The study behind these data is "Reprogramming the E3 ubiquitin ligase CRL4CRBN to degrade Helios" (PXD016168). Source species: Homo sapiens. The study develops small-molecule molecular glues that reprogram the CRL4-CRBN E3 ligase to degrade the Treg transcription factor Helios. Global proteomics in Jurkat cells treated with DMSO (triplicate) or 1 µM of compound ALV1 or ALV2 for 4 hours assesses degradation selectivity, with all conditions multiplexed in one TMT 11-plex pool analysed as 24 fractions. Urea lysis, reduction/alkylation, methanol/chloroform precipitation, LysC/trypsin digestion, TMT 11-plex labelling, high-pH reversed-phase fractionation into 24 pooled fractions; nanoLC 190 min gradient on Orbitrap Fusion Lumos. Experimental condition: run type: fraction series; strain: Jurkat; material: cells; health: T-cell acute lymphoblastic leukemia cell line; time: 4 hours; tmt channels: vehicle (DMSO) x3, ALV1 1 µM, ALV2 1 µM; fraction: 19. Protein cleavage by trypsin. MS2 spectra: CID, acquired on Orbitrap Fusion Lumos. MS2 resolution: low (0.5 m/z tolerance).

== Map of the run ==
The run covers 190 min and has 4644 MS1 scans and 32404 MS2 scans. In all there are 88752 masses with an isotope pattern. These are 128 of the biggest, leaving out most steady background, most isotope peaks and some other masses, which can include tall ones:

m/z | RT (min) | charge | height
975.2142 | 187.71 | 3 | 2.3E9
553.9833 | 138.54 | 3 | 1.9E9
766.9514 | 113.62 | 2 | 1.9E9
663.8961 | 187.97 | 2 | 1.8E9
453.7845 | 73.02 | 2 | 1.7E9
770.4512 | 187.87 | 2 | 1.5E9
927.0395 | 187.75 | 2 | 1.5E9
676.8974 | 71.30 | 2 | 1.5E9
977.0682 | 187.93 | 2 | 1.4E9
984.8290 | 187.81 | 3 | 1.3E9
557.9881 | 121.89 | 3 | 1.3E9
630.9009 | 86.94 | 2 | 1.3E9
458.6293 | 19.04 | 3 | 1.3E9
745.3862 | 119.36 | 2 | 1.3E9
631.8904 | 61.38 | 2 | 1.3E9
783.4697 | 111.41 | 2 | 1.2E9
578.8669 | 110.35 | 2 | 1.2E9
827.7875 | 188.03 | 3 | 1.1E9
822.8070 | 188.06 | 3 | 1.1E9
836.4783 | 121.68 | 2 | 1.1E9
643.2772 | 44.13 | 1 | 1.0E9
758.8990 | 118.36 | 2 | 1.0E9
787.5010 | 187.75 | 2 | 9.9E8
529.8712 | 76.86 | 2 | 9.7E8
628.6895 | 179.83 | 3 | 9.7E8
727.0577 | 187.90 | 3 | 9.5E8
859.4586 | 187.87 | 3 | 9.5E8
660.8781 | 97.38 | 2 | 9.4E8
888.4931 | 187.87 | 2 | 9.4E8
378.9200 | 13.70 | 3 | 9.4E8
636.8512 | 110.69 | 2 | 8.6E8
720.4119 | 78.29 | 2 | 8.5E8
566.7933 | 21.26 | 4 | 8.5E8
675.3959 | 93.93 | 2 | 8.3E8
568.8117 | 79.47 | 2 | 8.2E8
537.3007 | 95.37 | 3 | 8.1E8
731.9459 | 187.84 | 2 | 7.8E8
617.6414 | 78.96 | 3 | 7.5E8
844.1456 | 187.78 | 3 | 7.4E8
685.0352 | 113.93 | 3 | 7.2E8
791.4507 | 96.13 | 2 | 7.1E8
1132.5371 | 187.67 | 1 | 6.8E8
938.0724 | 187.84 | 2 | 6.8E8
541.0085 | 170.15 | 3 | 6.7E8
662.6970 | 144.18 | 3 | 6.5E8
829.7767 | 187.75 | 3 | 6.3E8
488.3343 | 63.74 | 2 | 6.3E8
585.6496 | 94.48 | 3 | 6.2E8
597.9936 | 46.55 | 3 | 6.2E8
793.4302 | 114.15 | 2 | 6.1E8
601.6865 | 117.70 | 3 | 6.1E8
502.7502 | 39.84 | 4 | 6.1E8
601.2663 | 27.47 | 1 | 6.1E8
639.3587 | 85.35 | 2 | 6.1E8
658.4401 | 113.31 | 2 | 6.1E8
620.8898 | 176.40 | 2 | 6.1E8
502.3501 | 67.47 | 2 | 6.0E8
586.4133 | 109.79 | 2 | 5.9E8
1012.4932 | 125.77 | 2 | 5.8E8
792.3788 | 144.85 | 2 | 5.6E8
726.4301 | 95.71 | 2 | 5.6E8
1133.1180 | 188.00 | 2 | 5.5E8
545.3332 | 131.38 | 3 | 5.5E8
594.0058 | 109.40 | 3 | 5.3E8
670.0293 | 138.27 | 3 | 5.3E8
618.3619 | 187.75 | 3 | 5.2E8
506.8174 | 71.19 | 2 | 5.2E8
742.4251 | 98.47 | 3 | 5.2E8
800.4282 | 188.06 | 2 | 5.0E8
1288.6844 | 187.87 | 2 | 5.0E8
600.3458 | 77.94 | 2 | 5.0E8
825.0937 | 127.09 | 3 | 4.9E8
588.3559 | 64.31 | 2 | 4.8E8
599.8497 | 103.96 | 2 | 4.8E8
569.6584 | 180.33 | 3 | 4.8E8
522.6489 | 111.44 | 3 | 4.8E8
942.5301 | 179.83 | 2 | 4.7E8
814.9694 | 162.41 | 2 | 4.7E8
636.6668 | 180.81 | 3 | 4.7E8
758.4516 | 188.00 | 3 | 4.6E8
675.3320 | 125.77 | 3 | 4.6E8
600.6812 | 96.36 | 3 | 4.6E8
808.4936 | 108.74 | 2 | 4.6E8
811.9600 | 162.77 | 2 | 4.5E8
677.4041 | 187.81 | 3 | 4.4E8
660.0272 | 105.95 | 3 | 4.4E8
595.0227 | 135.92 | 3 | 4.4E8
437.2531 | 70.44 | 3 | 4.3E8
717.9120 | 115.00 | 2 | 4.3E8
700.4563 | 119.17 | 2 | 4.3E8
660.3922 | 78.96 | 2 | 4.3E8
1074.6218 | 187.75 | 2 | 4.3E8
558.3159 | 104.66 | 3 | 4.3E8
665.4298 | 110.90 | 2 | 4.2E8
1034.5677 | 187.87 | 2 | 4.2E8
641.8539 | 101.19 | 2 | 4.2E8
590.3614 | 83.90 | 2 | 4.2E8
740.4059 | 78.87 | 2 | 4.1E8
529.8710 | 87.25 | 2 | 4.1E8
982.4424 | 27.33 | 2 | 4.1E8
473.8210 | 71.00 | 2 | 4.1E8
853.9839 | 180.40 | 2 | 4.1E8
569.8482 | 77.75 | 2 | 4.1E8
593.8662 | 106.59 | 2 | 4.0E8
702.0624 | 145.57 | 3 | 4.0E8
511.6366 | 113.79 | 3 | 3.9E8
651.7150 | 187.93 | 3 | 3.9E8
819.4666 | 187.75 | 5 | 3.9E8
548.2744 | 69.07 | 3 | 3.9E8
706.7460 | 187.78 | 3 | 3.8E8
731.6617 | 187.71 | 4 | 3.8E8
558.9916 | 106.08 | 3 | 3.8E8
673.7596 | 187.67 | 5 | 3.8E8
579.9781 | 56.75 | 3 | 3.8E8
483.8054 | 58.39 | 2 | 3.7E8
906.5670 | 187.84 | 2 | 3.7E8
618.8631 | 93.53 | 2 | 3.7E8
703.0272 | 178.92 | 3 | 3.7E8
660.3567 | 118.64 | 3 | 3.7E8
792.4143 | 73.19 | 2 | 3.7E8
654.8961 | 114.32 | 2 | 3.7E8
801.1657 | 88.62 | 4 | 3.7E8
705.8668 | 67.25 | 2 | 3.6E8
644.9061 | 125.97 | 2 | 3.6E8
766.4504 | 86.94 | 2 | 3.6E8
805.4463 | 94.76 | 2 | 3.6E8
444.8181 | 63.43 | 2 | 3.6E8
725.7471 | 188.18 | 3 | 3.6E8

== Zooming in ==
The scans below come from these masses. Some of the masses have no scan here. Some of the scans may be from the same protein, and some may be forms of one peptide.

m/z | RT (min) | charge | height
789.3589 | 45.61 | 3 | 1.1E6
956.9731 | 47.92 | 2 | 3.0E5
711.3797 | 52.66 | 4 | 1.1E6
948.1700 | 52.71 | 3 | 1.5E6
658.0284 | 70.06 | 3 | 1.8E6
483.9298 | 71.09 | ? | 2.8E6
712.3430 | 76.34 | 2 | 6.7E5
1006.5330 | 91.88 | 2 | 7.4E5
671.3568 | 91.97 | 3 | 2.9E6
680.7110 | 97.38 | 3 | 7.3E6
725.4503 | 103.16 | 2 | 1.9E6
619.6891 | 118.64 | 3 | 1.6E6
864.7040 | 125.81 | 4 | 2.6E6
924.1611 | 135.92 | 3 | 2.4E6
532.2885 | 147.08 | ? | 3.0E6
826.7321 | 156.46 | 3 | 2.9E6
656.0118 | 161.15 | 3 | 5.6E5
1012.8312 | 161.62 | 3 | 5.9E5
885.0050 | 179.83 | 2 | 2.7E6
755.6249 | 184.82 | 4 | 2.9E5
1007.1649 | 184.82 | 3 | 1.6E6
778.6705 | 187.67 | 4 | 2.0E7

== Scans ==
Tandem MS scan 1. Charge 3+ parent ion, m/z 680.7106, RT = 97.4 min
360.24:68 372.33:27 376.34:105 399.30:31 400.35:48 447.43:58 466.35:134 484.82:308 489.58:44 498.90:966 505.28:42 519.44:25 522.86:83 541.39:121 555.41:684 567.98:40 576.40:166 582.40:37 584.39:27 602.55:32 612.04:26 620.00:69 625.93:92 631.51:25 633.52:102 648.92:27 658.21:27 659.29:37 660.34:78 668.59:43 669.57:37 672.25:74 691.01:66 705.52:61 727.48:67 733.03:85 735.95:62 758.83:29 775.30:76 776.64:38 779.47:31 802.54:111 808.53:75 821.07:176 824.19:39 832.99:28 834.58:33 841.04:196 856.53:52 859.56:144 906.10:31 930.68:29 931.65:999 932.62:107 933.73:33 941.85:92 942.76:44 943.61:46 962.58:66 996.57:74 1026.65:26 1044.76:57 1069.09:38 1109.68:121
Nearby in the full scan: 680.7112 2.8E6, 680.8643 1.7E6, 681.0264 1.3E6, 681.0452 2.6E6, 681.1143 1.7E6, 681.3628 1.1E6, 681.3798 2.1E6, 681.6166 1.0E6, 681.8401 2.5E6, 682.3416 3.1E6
Fragment annotation: 376.34: y1, 705.52: y4, 834.58: y5, 931.65: y6, 466.35: y6 2+, 1044.76: y7, 522.86: y7 2+, 620.00: y9 2+, 802.54: b5, 859.56: b6, 996.57: b7, 498.90: b7 2+, 1109.68: b8, 555.41: b8 2+, 668.59: b10 2+, 776.64: b12 2+, 576.40: b3 or y3, 733.03: y11 2+ or b11 2+, 932.62: y6 isotope
Suggested sequence: [TMT6plex]-QAFPEGHLPEESLK[TMT6plex] (prob. 99%)
Source protein: Centrosome-associated protein ALMS1 (ALMS1, Q8TCU4)

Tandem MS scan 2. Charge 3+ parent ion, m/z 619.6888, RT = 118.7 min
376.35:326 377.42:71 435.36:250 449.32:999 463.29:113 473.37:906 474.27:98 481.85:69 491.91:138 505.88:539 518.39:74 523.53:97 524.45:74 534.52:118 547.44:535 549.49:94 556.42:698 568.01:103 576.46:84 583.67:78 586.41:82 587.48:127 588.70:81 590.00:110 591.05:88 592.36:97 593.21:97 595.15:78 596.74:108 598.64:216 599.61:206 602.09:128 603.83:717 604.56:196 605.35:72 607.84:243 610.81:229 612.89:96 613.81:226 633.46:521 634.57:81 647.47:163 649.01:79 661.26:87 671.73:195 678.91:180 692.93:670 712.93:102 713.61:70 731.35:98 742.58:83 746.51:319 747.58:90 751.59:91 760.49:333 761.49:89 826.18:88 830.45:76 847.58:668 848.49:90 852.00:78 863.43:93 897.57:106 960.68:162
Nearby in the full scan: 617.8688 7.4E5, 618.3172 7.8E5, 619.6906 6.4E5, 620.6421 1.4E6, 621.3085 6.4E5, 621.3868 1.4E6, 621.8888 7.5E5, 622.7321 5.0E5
Fragment annotation: 376.35: y1, 473.37: y2, 633.46: y3, 746.51: y4, 847.58: y5, 960.68: y6, 549.49: y7 2+, 678.91: y9 2+, 760.49: b5, 897.57: b6, 449.32: b6 2+, 505.88: b7 2+, 556.42: b8 2+, 612.89: b9 2+, 692.93: b10 2+, 830.45: y5-NH3, 713.61: y10-H2O 2+, 547.44: b8-H2O 2+, 613.81: p-H2O 3+, 377.42: y1 isotope, 474.27: y2 isotope, 634.57: y3 isotope, 747.58: y4 isotope, 761.49: b5 isotope, 848.49: y5 isotope
Suggested sequence: [TMT6plex]-ALSC[Carbamidomethyl]VHITLC[Carbamidomethyl]PK[TMT6plex] (prob. 99%)
Source protein: Centrosome-associated protein ALMS1 (ALMS1, Q8TCU4)

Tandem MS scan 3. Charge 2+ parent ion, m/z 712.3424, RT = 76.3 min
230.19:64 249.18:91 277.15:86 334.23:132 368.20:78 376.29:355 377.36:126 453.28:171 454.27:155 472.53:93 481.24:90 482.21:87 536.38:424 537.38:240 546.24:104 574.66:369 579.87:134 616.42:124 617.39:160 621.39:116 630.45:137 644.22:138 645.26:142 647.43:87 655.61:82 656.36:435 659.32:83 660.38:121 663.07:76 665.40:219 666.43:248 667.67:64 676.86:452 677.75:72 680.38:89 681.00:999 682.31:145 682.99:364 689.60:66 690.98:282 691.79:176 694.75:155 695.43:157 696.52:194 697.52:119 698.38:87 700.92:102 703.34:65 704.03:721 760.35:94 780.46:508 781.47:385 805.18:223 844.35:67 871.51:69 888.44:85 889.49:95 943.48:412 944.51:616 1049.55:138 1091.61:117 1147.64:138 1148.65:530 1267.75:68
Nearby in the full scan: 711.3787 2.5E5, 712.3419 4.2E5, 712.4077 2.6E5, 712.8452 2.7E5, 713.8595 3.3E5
Fragment annotation: 376.29: y1, 536.38: y2, 665.40: y3, 780.46: y4, 943.48: y5, 472.53: y5 2+, 1147.64: y7, 574.66: y7 2+, 277.15: b2, 334.23: b3, 481.24: b4, 644.22: b5, 888.44: b7, 249.18: a2, 453.28: a4, 703.34: p-H2O 2+, 377.36: y1 isotope
Suggested sequence: IYGFYDEC[Carbamidomethyl]K[TMT6plex] (prob. 99%)
Source protein: Serine/threonine-protein phosphatase PP1-alpha catalytic subunit (PPP1CA, P62136) (or a close relative)

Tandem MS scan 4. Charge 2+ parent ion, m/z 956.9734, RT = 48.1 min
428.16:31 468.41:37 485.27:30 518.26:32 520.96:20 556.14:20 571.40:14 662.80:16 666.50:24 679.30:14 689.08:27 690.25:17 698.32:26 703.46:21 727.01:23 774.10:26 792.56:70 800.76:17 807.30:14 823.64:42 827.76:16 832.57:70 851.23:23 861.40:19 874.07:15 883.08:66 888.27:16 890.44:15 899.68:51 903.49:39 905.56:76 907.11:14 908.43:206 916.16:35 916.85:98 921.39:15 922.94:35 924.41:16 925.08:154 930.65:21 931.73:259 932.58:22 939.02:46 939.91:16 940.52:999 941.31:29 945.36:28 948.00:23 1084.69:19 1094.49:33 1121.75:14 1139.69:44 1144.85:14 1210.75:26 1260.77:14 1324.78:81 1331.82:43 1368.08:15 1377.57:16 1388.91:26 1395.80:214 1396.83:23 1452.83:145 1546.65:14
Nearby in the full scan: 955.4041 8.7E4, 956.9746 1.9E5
Fragment annotation: 703.46: y7, 468.41: b2, 792.56: b6, 905.56: b7, 1139.69: b9, 1210.75: b10, 1324.78: b11, 428.16: y4-NH3, 485.27: y5-NH3, 903.49: y9-H2O, 948.00: p-H2O 2+
Suggested sequence: [TMT6plex]-HTGPGLLSM[Oxidation]ANSGPNTN (prob. 90%)
Source protein: Peptidyl-prolyl cis-trans isomerase E (PPIE, Q9UNP9)

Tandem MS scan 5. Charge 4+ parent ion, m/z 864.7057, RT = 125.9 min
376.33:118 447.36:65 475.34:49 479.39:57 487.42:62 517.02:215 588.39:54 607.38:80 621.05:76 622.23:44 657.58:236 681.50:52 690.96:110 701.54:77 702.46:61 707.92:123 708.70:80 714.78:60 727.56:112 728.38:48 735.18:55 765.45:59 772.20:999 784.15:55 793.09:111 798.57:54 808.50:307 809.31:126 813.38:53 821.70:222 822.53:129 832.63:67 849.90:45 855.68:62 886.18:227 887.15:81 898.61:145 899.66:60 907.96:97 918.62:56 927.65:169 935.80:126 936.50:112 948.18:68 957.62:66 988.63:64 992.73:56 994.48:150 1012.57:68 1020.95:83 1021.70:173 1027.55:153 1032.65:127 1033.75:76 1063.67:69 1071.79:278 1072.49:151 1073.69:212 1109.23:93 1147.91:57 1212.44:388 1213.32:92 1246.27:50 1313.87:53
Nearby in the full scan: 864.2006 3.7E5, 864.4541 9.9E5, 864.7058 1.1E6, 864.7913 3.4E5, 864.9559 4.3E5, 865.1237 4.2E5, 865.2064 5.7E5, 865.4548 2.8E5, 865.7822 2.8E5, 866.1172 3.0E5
Fragment annotation: 376.33: y1, 813.38: y5, 772.20: y12 2+, 935.80: y15 2+, 1020.95: y17 2+, 1071.79: y18 2+, 517.02: b3, 588.39: b4, 886.18: b7, 1072.49: b9, 707.92: b12 2+, 793.09: b14 2+, 907.96: b16 2+, 898.61: b16-H2O 2+, 887.15: b7 isotope
Suggested sequence: [TMT6plex]-ISSALGQADQITGLQTVPSGTYSHGENHK[TMT6plex] with an M+1 precursor (prob. 98%)
Source protein: Centrosome-associated protein ALMS1 (ALMS1, Q8TCU4)

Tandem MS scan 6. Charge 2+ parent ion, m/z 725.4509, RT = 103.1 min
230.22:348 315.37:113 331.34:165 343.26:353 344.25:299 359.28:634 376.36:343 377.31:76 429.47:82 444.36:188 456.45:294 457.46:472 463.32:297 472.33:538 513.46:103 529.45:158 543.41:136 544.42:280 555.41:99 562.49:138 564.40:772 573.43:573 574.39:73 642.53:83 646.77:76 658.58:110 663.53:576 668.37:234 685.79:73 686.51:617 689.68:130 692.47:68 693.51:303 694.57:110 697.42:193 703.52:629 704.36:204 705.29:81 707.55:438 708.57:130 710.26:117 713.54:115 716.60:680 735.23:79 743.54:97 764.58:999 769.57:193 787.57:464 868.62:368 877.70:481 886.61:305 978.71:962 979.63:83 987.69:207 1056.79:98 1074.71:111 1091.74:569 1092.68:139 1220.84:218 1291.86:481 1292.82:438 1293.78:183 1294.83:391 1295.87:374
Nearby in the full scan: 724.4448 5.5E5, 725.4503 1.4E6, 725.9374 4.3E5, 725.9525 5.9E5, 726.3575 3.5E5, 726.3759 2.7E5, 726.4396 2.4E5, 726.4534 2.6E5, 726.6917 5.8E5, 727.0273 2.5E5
Fragment annotation: 376.36: y1, 463.32: y2, 564.40: y3, 663.53: y4, 764.58: y5, 877.70: y6, 978.71: y7, 1091.74: y8, 359.28: b1, 472.33: b2, 573.43: b3, 686.51: b4, 787.57: b5, 886.61: b6, 987.69: b7, 1074.71: b8, 555.41: b3-H2O, 769.57: b5-H2O, 868.62: b6-H2O, 1056.79: b8-H2O, 331.34: a1, 444.36: a2, 716.60: p-H2O 2+, 377.31: y1 isotope, 574.39: b3 isotope, 979.63: y7 isotope, 1092.68: y8 isotope
Suggested sequence: [TMT6plex]-EITLTVTSK[TMT6plex] (prob. 99%)
Source protein: Probable helicase senataxin (SETX, Q7Z333)

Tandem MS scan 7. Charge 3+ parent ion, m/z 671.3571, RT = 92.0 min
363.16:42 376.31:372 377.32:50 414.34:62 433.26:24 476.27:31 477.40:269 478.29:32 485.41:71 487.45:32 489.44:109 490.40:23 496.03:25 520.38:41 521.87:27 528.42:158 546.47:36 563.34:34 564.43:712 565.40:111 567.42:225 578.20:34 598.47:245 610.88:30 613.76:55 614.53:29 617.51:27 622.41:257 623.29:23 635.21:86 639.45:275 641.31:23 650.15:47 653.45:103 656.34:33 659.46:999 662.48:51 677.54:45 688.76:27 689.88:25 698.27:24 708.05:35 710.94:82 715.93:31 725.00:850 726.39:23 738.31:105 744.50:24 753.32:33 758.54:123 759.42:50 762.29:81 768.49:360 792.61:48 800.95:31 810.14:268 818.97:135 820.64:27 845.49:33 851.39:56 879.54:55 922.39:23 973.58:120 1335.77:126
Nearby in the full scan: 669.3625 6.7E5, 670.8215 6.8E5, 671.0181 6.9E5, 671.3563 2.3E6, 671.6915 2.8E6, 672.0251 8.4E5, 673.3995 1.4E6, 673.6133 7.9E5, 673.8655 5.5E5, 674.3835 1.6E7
Fragment annotation: 376.31: y1, 477.40: y2, 564.43: y3, 677.54: y4, 792.61: y5, 879.54: y6, 520.38: y7 2+, 708.05: y10 2+, 414.34: b2, 485.41: b3, 598.47: b4, 758.54: b5, 845.49: b6, 973.58: b7, 487.45: b7 2+, 567.42: b8 2+, 610.88: b9 2+, 1335.77: b10, 725.00: b11 2+, 768.49: b12 2+, 818.97: b13 2+, 546.47: y3-H2O, 715.93: b11-H2O 2+, 810.14: b13-H2O 2+, 659.46: b10-H2O 2+ or y4-H2O, 377.32: y1 isotope, 565.40: y3 isotope
Suggested sequence: [TMT6plex]-ALAIC[Carbamidomethyl]SQC[Carbamidomethyl]SDISTK[TMT6plex] (prob. 99%)
Source protein: RNA-binding protein RO60 (RO60, P10155)

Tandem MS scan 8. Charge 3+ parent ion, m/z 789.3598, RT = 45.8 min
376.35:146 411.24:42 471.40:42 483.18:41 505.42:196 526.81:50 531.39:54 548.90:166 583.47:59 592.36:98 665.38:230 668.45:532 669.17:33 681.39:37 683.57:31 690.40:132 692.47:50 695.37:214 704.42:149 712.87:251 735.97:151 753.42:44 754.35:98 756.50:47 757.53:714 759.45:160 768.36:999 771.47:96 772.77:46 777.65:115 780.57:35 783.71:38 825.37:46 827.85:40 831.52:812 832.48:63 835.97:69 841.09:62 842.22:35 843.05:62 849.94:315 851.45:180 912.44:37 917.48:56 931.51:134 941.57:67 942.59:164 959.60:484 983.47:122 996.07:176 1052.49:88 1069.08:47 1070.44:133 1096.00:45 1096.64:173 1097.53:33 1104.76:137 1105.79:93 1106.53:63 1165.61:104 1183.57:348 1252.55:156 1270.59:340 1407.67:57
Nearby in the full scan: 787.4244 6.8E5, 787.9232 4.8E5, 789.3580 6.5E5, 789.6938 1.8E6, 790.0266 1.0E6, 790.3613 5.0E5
Fragment annotation: 376.35: y1, 505.42: y2, 668.45: y3, 831.52: y4, 959.60: y5, 1096.64: y6, 548.90: y6 2+, 692.47: y9 2+, 771.47: y11 2+, 851.45: y12 2+, 665.38: b3, 825.37: b4, 912.44: b5, 983.47: b6, 1070.44: b7, 1270.59: b9, 1407.67: b10, 704.42: b10 2+, 768.36: b11 2+, 849.94: b12 2+, 931.51: b13 2+, 996.07: b14 2+, 941.57: y5-H2O, 942.59: y5-NH3, 683.57: y9-H2O 2+, 1052.49: b7-H2O, 526.81: b7-H2O 2+, 1252.55: b9-H2O, 695.37: b10-H2O 2+, 759.45: b11-H2O 2+, 841.09: b12-H2O 2+, 592.36: y7 2+ or b8 2+, 1165.61: y7-H2O or b8-H2O, 1183.57: b8 or y7, 832.48: y4 isotope, 1097.53: y6 isotope
Suggested sequence: [TMT6plex]-C[Carbamidomethyl]C[Carbamidomethyl]DC[Carbamidomethyl]SASLSHQYYEK[TMT6plex] (prob. 99%)
Source protein: LIM domain kinase 1 (LIMK1, P53667)

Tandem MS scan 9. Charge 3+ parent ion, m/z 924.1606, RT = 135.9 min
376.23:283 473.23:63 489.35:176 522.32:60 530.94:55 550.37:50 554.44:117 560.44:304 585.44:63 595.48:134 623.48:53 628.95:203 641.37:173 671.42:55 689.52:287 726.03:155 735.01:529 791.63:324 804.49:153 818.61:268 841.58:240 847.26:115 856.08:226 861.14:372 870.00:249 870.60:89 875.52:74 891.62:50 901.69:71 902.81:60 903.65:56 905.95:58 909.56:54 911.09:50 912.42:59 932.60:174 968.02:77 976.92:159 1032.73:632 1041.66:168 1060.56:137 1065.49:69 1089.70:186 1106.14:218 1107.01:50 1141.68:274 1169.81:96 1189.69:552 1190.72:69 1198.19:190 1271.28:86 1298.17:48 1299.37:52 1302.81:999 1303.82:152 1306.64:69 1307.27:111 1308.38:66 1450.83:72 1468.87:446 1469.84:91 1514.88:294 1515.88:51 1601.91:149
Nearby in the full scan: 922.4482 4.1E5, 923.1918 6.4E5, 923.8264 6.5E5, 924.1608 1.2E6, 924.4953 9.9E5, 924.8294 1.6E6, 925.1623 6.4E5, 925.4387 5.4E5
Fragment annotation: 376.23: y1, 489.35: y2, 560.44: y3, 689.52: y4, 818.61: y5, 1032.73: y7, 1169.81: y8, 585.44: y8 2+, 628.95: y9 2+, 1468.87: y11, 735.01: y11 2+, 791.63: y12 2+, 856.08: y13 2+, 1065.49: y16 2+, 554.44: b3, 641.37: b4, 804.49: b5, 932.60: b6, 1060.56: b7, 530.94: b7 2+, 1189.69: b8, 595.48: b8 2+, 1302.81: b9, 1514.88: b11, 1601.91: b12, 870.00: b13 2+, 976.92: b15 2+, 1041.66: b16 2+, 1106.14: b17 2+, 1141.68: b18 2+, 1198.19: b19 2+, 671.42: y4-H2O, 901.69: y6-H2O, 1450.83: y11-H2O, 726.03: y11-H2O 2+, 847.26: y13-H2O 2+, 911.09: y14-H2O 2+, 623.48: b4-H2O, 861.14: b13-H2O 2+, 1190.72: b8 isotope, 1303.82: b9 isotope, 1469.84: y11 isotope, 1515.88: b11 isotope
Suggested sequence: [TMT6plex]-PNISYQQELPDSHLTEEALK[TMT6plex] (prob. 99%)
Source protein: Centrosome-associated protein ALMS1 (ALMS1, Q8TCU4)

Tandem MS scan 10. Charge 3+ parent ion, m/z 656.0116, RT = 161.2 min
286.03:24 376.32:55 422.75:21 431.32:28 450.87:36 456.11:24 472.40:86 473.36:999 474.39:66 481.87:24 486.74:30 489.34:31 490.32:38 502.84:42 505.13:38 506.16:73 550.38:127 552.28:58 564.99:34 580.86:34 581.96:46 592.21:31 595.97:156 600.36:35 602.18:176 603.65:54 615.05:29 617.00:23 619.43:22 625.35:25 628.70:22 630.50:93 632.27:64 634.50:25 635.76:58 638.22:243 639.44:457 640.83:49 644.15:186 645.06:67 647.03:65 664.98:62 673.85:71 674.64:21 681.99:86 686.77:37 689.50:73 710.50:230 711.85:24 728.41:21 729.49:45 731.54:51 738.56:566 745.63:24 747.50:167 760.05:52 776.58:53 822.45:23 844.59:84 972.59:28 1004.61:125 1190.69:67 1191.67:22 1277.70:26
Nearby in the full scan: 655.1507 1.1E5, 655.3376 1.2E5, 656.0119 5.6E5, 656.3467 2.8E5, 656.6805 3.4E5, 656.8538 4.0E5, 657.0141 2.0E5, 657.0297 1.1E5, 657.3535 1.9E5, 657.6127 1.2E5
Fragment annotation: 376.32: y1, 473.36: y2, 689.50: y4, 776.58: y5, 481.87: y6 2+, 472.40: b2, 731.54: b4, 844.59: b5, 1004.61: b6, 502.84: b6 2+, 1190.69: b7, 595.97: b7 2+, 1277.70: b8, 639.44: b8 2+, 747.50: b10 2+, 630.50: b8-H2O 2+, 738.56: b10-H2O 2+, 474.39: y2 isotope, 1191.67: b7 isotope
Suggested sequence: [TMT6plex]-ELMQLC[Carbamidomethyl]WSSEPK[TMT6plex] (prob. 99%)
Source protein: Receptor-interacting serine/threonine-protein kinase 3 (RIPK3, Q9Y572)

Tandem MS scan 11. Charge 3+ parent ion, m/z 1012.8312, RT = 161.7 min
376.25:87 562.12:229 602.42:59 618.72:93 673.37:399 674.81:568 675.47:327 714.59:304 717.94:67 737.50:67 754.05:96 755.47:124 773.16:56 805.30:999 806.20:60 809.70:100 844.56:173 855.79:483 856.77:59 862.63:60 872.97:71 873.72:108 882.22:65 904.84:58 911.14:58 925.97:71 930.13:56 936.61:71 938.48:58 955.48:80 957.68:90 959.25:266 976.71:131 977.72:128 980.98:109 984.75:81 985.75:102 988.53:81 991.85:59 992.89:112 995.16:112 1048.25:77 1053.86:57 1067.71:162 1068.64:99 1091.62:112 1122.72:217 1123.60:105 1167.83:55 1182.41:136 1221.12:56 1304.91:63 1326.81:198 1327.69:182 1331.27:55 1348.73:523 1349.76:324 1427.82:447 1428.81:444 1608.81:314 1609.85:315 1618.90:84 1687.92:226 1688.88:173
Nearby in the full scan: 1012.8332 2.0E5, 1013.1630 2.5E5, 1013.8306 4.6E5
Fragment annotation: 376.25: y1, 809.70: y4, 938.48: y5, 1122.72: y7, 1348.73: y9, 674.81: y9 2+, 1608.81: y11, 805.30: y11 2+, 855.79: y12 2+, 904.84: y13 2+, 1182.41: y18 2+, 602.42: b3, 673.37: b4, 1067.71: b8, 1326.81: b10, 1427.82: b11, 714.59: b11 2+, 1687.92: b13, 844.56: b13 2+, 957.68: b15 2+, 936.61: b7-H2O, 754.05: b12-H2O 2+, 1068.64: b8 isotope, 1123.60: y7 isotope, 1327.69: b10 isotope, 1349.76: y9 isotope, 1428.81: b11 isotope, 1609.85: y11 isotope, 1688.88: b13 isotope
Suggested sequence: [TMT6plex]-M[Oxidation]PQAPPSLC[Carbamidomethyl]VTPYPEPSEC[Carbamidomethyl]SWK[TMT6plex] with an M+1 precursor (prob. 99%)
Source protein: Valine--tRNA ligase (VARS1, P26640)

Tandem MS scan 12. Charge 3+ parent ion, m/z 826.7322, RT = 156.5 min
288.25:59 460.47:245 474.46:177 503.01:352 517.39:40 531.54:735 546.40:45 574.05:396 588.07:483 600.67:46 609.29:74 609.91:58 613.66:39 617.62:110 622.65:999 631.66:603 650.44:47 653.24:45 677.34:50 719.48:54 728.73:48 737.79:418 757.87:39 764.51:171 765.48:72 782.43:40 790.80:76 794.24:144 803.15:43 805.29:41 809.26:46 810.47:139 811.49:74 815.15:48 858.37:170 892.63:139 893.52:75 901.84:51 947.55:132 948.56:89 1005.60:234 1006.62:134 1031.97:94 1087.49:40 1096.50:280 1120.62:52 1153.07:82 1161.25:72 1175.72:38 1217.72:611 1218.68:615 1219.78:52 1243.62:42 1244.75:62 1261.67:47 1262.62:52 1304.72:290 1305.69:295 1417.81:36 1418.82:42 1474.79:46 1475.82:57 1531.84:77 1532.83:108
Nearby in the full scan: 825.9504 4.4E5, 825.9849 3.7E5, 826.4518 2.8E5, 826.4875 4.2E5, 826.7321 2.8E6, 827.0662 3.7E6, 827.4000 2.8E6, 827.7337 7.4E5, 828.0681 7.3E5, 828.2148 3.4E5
Fragment annotation: 288.25: y2, 546.40: y4, 677.34: y5, 764.51: y6, 1005.60: y8, 1120.62: y9, 1217.72: y10, 609.29: y10 2+, 1304.72: y11, 1417.81: y12, 1474.79: y13, 1531.84: y14, 650.44: b3, 810.47: b4, 947.55: b5, 474.46: b5 2+, 503.01: b6 2+, 531.54: b7 2+, 588.07: b8 2+, 1261.67: b9, 631.66: b9 2+, 794.24: b12 2+, 858.37: b13 2+, 1031.97: b16 2+, 1243.62: b9-H2O, 622.65: b9-H2O 2+ or a3, 737.79: b11 2+ or y13 2+, 892.63: y7 or b14-H2O 2+, 765.48: y6 isotope, 811.49: b4 isotope, 948.56: b5 isotope, 1006.62: y8 isotope, 1305.69: y11 isotope
Suggested sequence: [TMT6plex]-IFC[Carbamidomethyl]C[Carbamidomethyl]HGGLSPDLQSMEQ[Deamidated]IR (prob. 85%)
Source protein: Serine/threonine-protein phosphatase PP1-alpha catalytic subunit (PPP1CA, P62136) (or a close relative)

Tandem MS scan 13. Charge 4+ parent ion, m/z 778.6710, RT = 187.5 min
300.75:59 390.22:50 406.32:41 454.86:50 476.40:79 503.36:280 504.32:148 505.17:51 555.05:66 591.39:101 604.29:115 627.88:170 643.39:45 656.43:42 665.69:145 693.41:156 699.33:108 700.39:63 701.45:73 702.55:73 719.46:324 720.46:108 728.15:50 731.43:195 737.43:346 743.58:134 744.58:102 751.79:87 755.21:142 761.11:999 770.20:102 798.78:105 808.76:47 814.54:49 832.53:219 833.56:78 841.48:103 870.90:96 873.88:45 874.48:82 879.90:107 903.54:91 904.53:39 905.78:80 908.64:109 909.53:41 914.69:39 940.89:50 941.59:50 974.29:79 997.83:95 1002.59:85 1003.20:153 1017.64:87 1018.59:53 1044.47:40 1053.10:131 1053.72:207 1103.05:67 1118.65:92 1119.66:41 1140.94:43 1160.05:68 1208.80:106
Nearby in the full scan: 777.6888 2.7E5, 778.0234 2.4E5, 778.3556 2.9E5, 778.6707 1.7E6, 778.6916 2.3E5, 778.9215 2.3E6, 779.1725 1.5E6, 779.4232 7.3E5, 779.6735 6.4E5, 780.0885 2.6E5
Fragment annotation: 476.40: y4, 591.39: y5, 719.46: y6, 832.53: y7, 903.54: y8, 1017.64: y9, 1118.65: y10, 1002.59: y19 2+, 1053.10: y20 2+, 870.90: y25 3+, 390.22: b1, 503.36: b2, 808.76: b13 2+, 905.78: b15 2+, 604.29: b15 3+, 627.88: b16 3+, 997.83: b17 2+, 665.69: b17 3+, 699.33: b18 3+, 737.43: b19 3+, 1140.94: b20 2+, 761.11: b20 3+, 798.78: b21 3+, 841.48: b22 3+, 879.90: b23 3+, 701.45: y6-H2O, 814.54: y7-H2O, 833.56: y7 isotope, 904.53: y8 isotope, 1018.59: y9 isotope, 1119.66: y10 isotope
Suggested sequence: [TMT6plex]-C[Carbamidomethyl]IPPPNVTGSLHLGHALTNAIQDSLTR (prob. 99%)
Source protein: Valine--tRNA ligase (VARS1, P26640)

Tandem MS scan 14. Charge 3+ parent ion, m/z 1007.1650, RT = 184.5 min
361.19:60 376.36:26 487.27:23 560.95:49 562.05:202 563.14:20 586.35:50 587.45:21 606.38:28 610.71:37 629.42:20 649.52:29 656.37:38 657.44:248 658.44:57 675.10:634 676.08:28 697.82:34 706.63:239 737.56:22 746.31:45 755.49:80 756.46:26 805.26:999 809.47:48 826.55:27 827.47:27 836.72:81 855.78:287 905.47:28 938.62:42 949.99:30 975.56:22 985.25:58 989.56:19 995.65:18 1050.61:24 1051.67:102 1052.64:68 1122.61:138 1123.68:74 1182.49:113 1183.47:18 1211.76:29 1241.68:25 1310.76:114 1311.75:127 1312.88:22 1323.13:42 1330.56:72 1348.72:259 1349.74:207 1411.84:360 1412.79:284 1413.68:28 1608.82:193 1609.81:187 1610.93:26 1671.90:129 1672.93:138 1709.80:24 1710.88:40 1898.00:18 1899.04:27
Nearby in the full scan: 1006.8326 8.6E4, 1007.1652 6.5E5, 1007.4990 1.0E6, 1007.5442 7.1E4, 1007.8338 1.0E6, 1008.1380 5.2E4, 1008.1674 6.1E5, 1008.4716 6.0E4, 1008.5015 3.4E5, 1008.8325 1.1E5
Fragment annotation: 376.36: y1, 649.52: y3, 809.47: y4, 1122.61: y7, 562.05: y7 2+, 1348.72: y9, 675.10: y9 2+, 1608.82: y11, 805.26: y11 2+, 1709.80: y12, 855.78: y12 2+, 985.25: y14 2+, 1182.49: y18 2+, 361.19: b1, 586.35: b3, 657.44: b4, 1051.67: b8, 1211.76: b9, 606.38: b9 2+, 1310.76: b10, 1411.84: b11, 706.63: b11 2+, 1671.90: b13, 836.72: b13 2+, 1898.00: b15, 827.47: b13-H2O 2+, 587.45: b3 isotope, 658.44: b4 isotope, 1052.64: b8 isotope, 1123.68: y7 isotope, 1349.74: y9 isotope, 1412.79: b11 isotope, 1609.81: y11 isotope, 1672.93: b13 isotope
Suggested sequence: [TMT6plex]-MPQAPPSLC[Carbamidomethyl]VTPYPEPSEC[Carbamidomethyl]SWK[TMT6plex] (prob. 99%)
Source protein: Valine--tRNA ligase (VARS1, P26640)

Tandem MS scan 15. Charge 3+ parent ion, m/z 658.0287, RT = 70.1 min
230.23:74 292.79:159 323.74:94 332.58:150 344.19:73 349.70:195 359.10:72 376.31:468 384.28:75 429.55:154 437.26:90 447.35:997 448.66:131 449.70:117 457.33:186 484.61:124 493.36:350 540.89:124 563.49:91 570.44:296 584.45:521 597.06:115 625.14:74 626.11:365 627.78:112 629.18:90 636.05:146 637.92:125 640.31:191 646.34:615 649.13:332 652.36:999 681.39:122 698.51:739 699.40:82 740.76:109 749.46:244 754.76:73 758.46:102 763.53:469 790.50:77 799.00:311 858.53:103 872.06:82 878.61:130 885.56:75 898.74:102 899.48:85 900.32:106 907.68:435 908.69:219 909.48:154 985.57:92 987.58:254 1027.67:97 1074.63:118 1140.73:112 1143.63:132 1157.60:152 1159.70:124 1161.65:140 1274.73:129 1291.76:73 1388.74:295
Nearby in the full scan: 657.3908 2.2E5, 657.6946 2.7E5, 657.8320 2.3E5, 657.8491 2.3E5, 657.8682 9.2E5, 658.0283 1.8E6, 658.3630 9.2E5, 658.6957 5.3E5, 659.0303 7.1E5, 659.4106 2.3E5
Fragment annotation: 376.31: y1, 447.35: y2, 584.45: y3, 292.79: y3 2+, 985.57: y7, 493.36: y7 2+, 758.46: y11 2+, 344.19: b1, 457.33: b2, 570.44: b3, 858.53: b5, 987.58: b6, 1074.63: b7, 1161.65: b8, 1388.74: b10, 763.53: b11 2+, 799.00: b12 2+, 749.46: y11-H2O 2+, 1143.63: b8-H2O, 349.70: y4 2+ or b4 2+, 637.92: y9 2+ or b9 2+, 681.39: y4-NH3 or b4-NH3, 698.51: y4 or b4, 1274.73: y9 or b9, 652.36: p-H2O 3+
Suggested sequence: [TMT6plex]-NLLQC[Carbamidomethyl]ESSLNHAK[TMT6plex] (prob. 99%)
Source protein: Centrosome-associated protein ALMS1 (ALMS1, Q8TCU4)

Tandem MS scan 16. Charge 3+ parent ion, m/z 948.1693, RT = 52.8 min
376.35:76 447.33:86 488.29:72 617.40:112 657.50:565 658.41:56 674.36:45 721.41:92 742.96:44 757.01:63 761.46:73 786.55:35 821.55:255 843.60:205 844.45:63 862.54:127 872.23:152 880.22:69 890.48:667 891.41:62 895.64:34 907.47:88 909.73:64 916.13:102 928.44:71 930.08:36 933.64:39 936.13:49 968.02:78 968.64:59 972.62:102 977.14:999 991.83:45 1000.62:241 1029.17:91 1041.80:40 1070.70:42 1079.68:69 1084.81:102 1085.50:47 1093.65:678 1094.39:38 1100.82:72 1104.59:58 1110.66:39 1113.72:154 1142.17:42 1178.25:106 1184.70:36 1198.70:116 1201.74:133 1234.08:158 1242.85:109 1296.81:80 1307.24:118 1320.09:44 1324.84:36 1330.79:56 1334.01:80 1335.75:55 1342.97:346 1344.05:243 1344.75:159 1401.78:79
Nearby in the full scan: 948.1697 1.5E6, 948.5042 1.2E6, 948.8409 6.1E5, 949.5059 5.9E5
Fragment annotation: 376.35: y1, 447.33: y2, 657.50: y4, 786.55: y5, 843.60: y6, 972.62: y7, 1100.82: y8, 1201.74: y9, 1330.79: y10, 1401.78: y11, 880.22: y12 2+, 977.14: y14 2+, 1041.80: y15 2+, 1113.72: y17 2+, 1178.25: y18 2+, 1242.85: y19 2+, 488.29: b2, 617.40: b3, 674.36: b4, 761.46: b5, 890.48: b6, 721.41: b9 2+, 757.01: b10 2+, 821.55: b11 2+, 872.23: b12 2+, 936.13: b13 2+, 1000.62: b14 2+, 1029.17: b15 2+, 1093.65: b16 2+, 1142.17: b17 2+, 1198.70: b18 2+, 1184.70: y9-NH3, 658.41: y4 isotope, 844.45: y6 isotope, 891.41: b6 isotope
Suggested sequence: [TMT6plex]-EEEGSEPPK[TMT6plex]AETQEGEPIAK[TMT6plex] (prob. 99%)
Source protein: Peptidyl-prolyl cis-trans isomerase E (PPIE, Q9UNP9)

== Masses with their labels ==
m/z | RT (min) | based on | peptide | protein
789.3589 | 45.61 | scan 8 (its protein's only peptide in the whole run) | [TMT6plex]-C[Carbamidomethyl]C[Carbamidomethyl]DC[Carbamidomethyl]SASLSHQYYEK[TMT6plex] | LIMK1 (rests on one peptide)
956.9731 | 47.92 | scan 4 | [TMT6plex]-HTGPGLLSM[Oxidation]ANSGPNTN | PPIE
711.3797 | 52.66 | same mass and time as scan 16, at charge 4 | [TMT6plex]-EEEGSEPPK[TMT6plex]AETQEGEPIAK[TMT6plex] | PPIE
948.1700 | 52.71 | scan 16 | [TMT6plex]-EEEGSEPPK[TMT6plex]AETQEGEPIAK[TMT6plex] | PPIE
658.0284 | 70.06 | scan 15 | [TMT6plex]-NLLQC[Carbamidomethyl]ESSLNHAK[TMT6plex] | ALMS1
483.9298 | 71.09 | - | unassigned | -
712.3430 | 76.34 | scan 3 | IYGFYDEC[Carbamidomethyl]K[TMT6plex] | PPP1CA (or a close relative)
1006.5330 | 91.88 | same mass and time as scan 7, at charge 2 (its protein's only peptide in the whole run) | [TMT6plex]-ALAIC[Carbamidomethyl]SQC[Carbamidomethyl]SDISTK[TMT6plex] | RO60 (rests on one peptide)
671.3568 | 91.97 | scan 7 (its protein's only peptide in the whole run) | [TMT6plex]-ALAIC[Carbamidomethyl]SQC[Carbamidomethyl]SDISTK[TMT6plex] | RO60 (rests on one peptide)
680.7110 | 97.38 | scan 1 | [TMT6plex]-QAFPEGHLPEESLK[TMT6plex] | ALMS1
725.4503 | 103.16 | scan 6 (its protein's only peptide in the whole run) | [TMT6plex]-EITLTVTSK[TMT6plex] | SETX (rests on one peptide)
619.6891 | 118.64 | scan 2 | [TMT6plex]-ALSC[Carbamidomethyl]VHITLC[Carbamidomethyl]PK[TMT6plex] | ALMS1
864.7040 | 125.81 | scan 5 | [TMT6plex]-ISSALGQADQITGLQTVPSGTYSHGENHK[TMT6plex] with an M+1 precursor | ALMS1
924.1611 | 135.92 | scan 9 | [TMT6plex]-PNISYQQELPDSHLTEEALK[TMT6plex] | ALMS1
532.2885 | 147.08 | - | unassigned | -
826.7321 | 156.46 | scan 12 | [TMT6plex]-IFC[Carbamidomethyl]C[Carbamidomethyl]HGGLSPDLQSMEQ[Deamidated]IR | PPP1CA (or a close relative)
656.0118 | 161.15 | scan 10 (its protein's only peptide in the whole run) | [TMT6plex]-ELMQLC[Carbamidomethyl]WSSEPK[TMT6plex] | RIPK3 (rests on one peptide)
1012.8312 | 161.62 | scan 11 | [TMT6plex]-M[Oxidation]PQAPPSLC[Carbamidomethyl]VTPYPEPSEC[Carbamidomethyl]SWK[TMT6plex] with an M+1 precursor | VARS1
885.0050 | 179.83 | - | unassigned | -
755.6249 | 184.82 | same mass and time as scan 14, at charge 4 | [TMT6plex]-MPQAPPSLC[Carbamidomethyl]VTPYPEPSEC[Carbamidomethyl]SWK[TMT6plex] | VARS1
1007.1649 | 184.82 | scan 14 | [TMT6plex]-MPQAPPSLC[Carbamidomethyl]VTPYPEPSEC[Carbamidomethyl]SWK[TMT6plex] | VARS1
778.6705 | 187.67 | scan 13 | [TMT6plex]-C[Carbamidomethyl]IPPPNVTGSLHLGHALTNAIQDSLTR | VARS1

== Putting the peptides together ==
- Scans 1, 2, 5, 9 and 15: 5 peptides of Centrosome-associated protein ALMS1 (ALMS1, Q8TCU4). These scans cover residues 1488-1501, 1765-1784, 2168-2196, 2485-2497 and 3043-3054 of its 4168 residues.
- Scans 3 and 12: 2 peptides of Serine/threonine-protein phosphatase PP1-alpha catalytic subunit (PPP1CA, P62136). These scans cover residues 133-141 and 169-187 of its 330 residues. Each could also come from a close relative.
- Scans 4 and 16: 2 peptides of Peptidyl-prolyl cis-trans isomerase E (PPIE, Q9UNP9). These scans cover residues 115-134 and 228-244 of its 301 residues.
- Scans 11, 13 and 14: 2 peptides of Valine--tRNA ligase (VARS1, P26640). These scans cover residues 340-366 and 1079-1100 of its 1264 residues.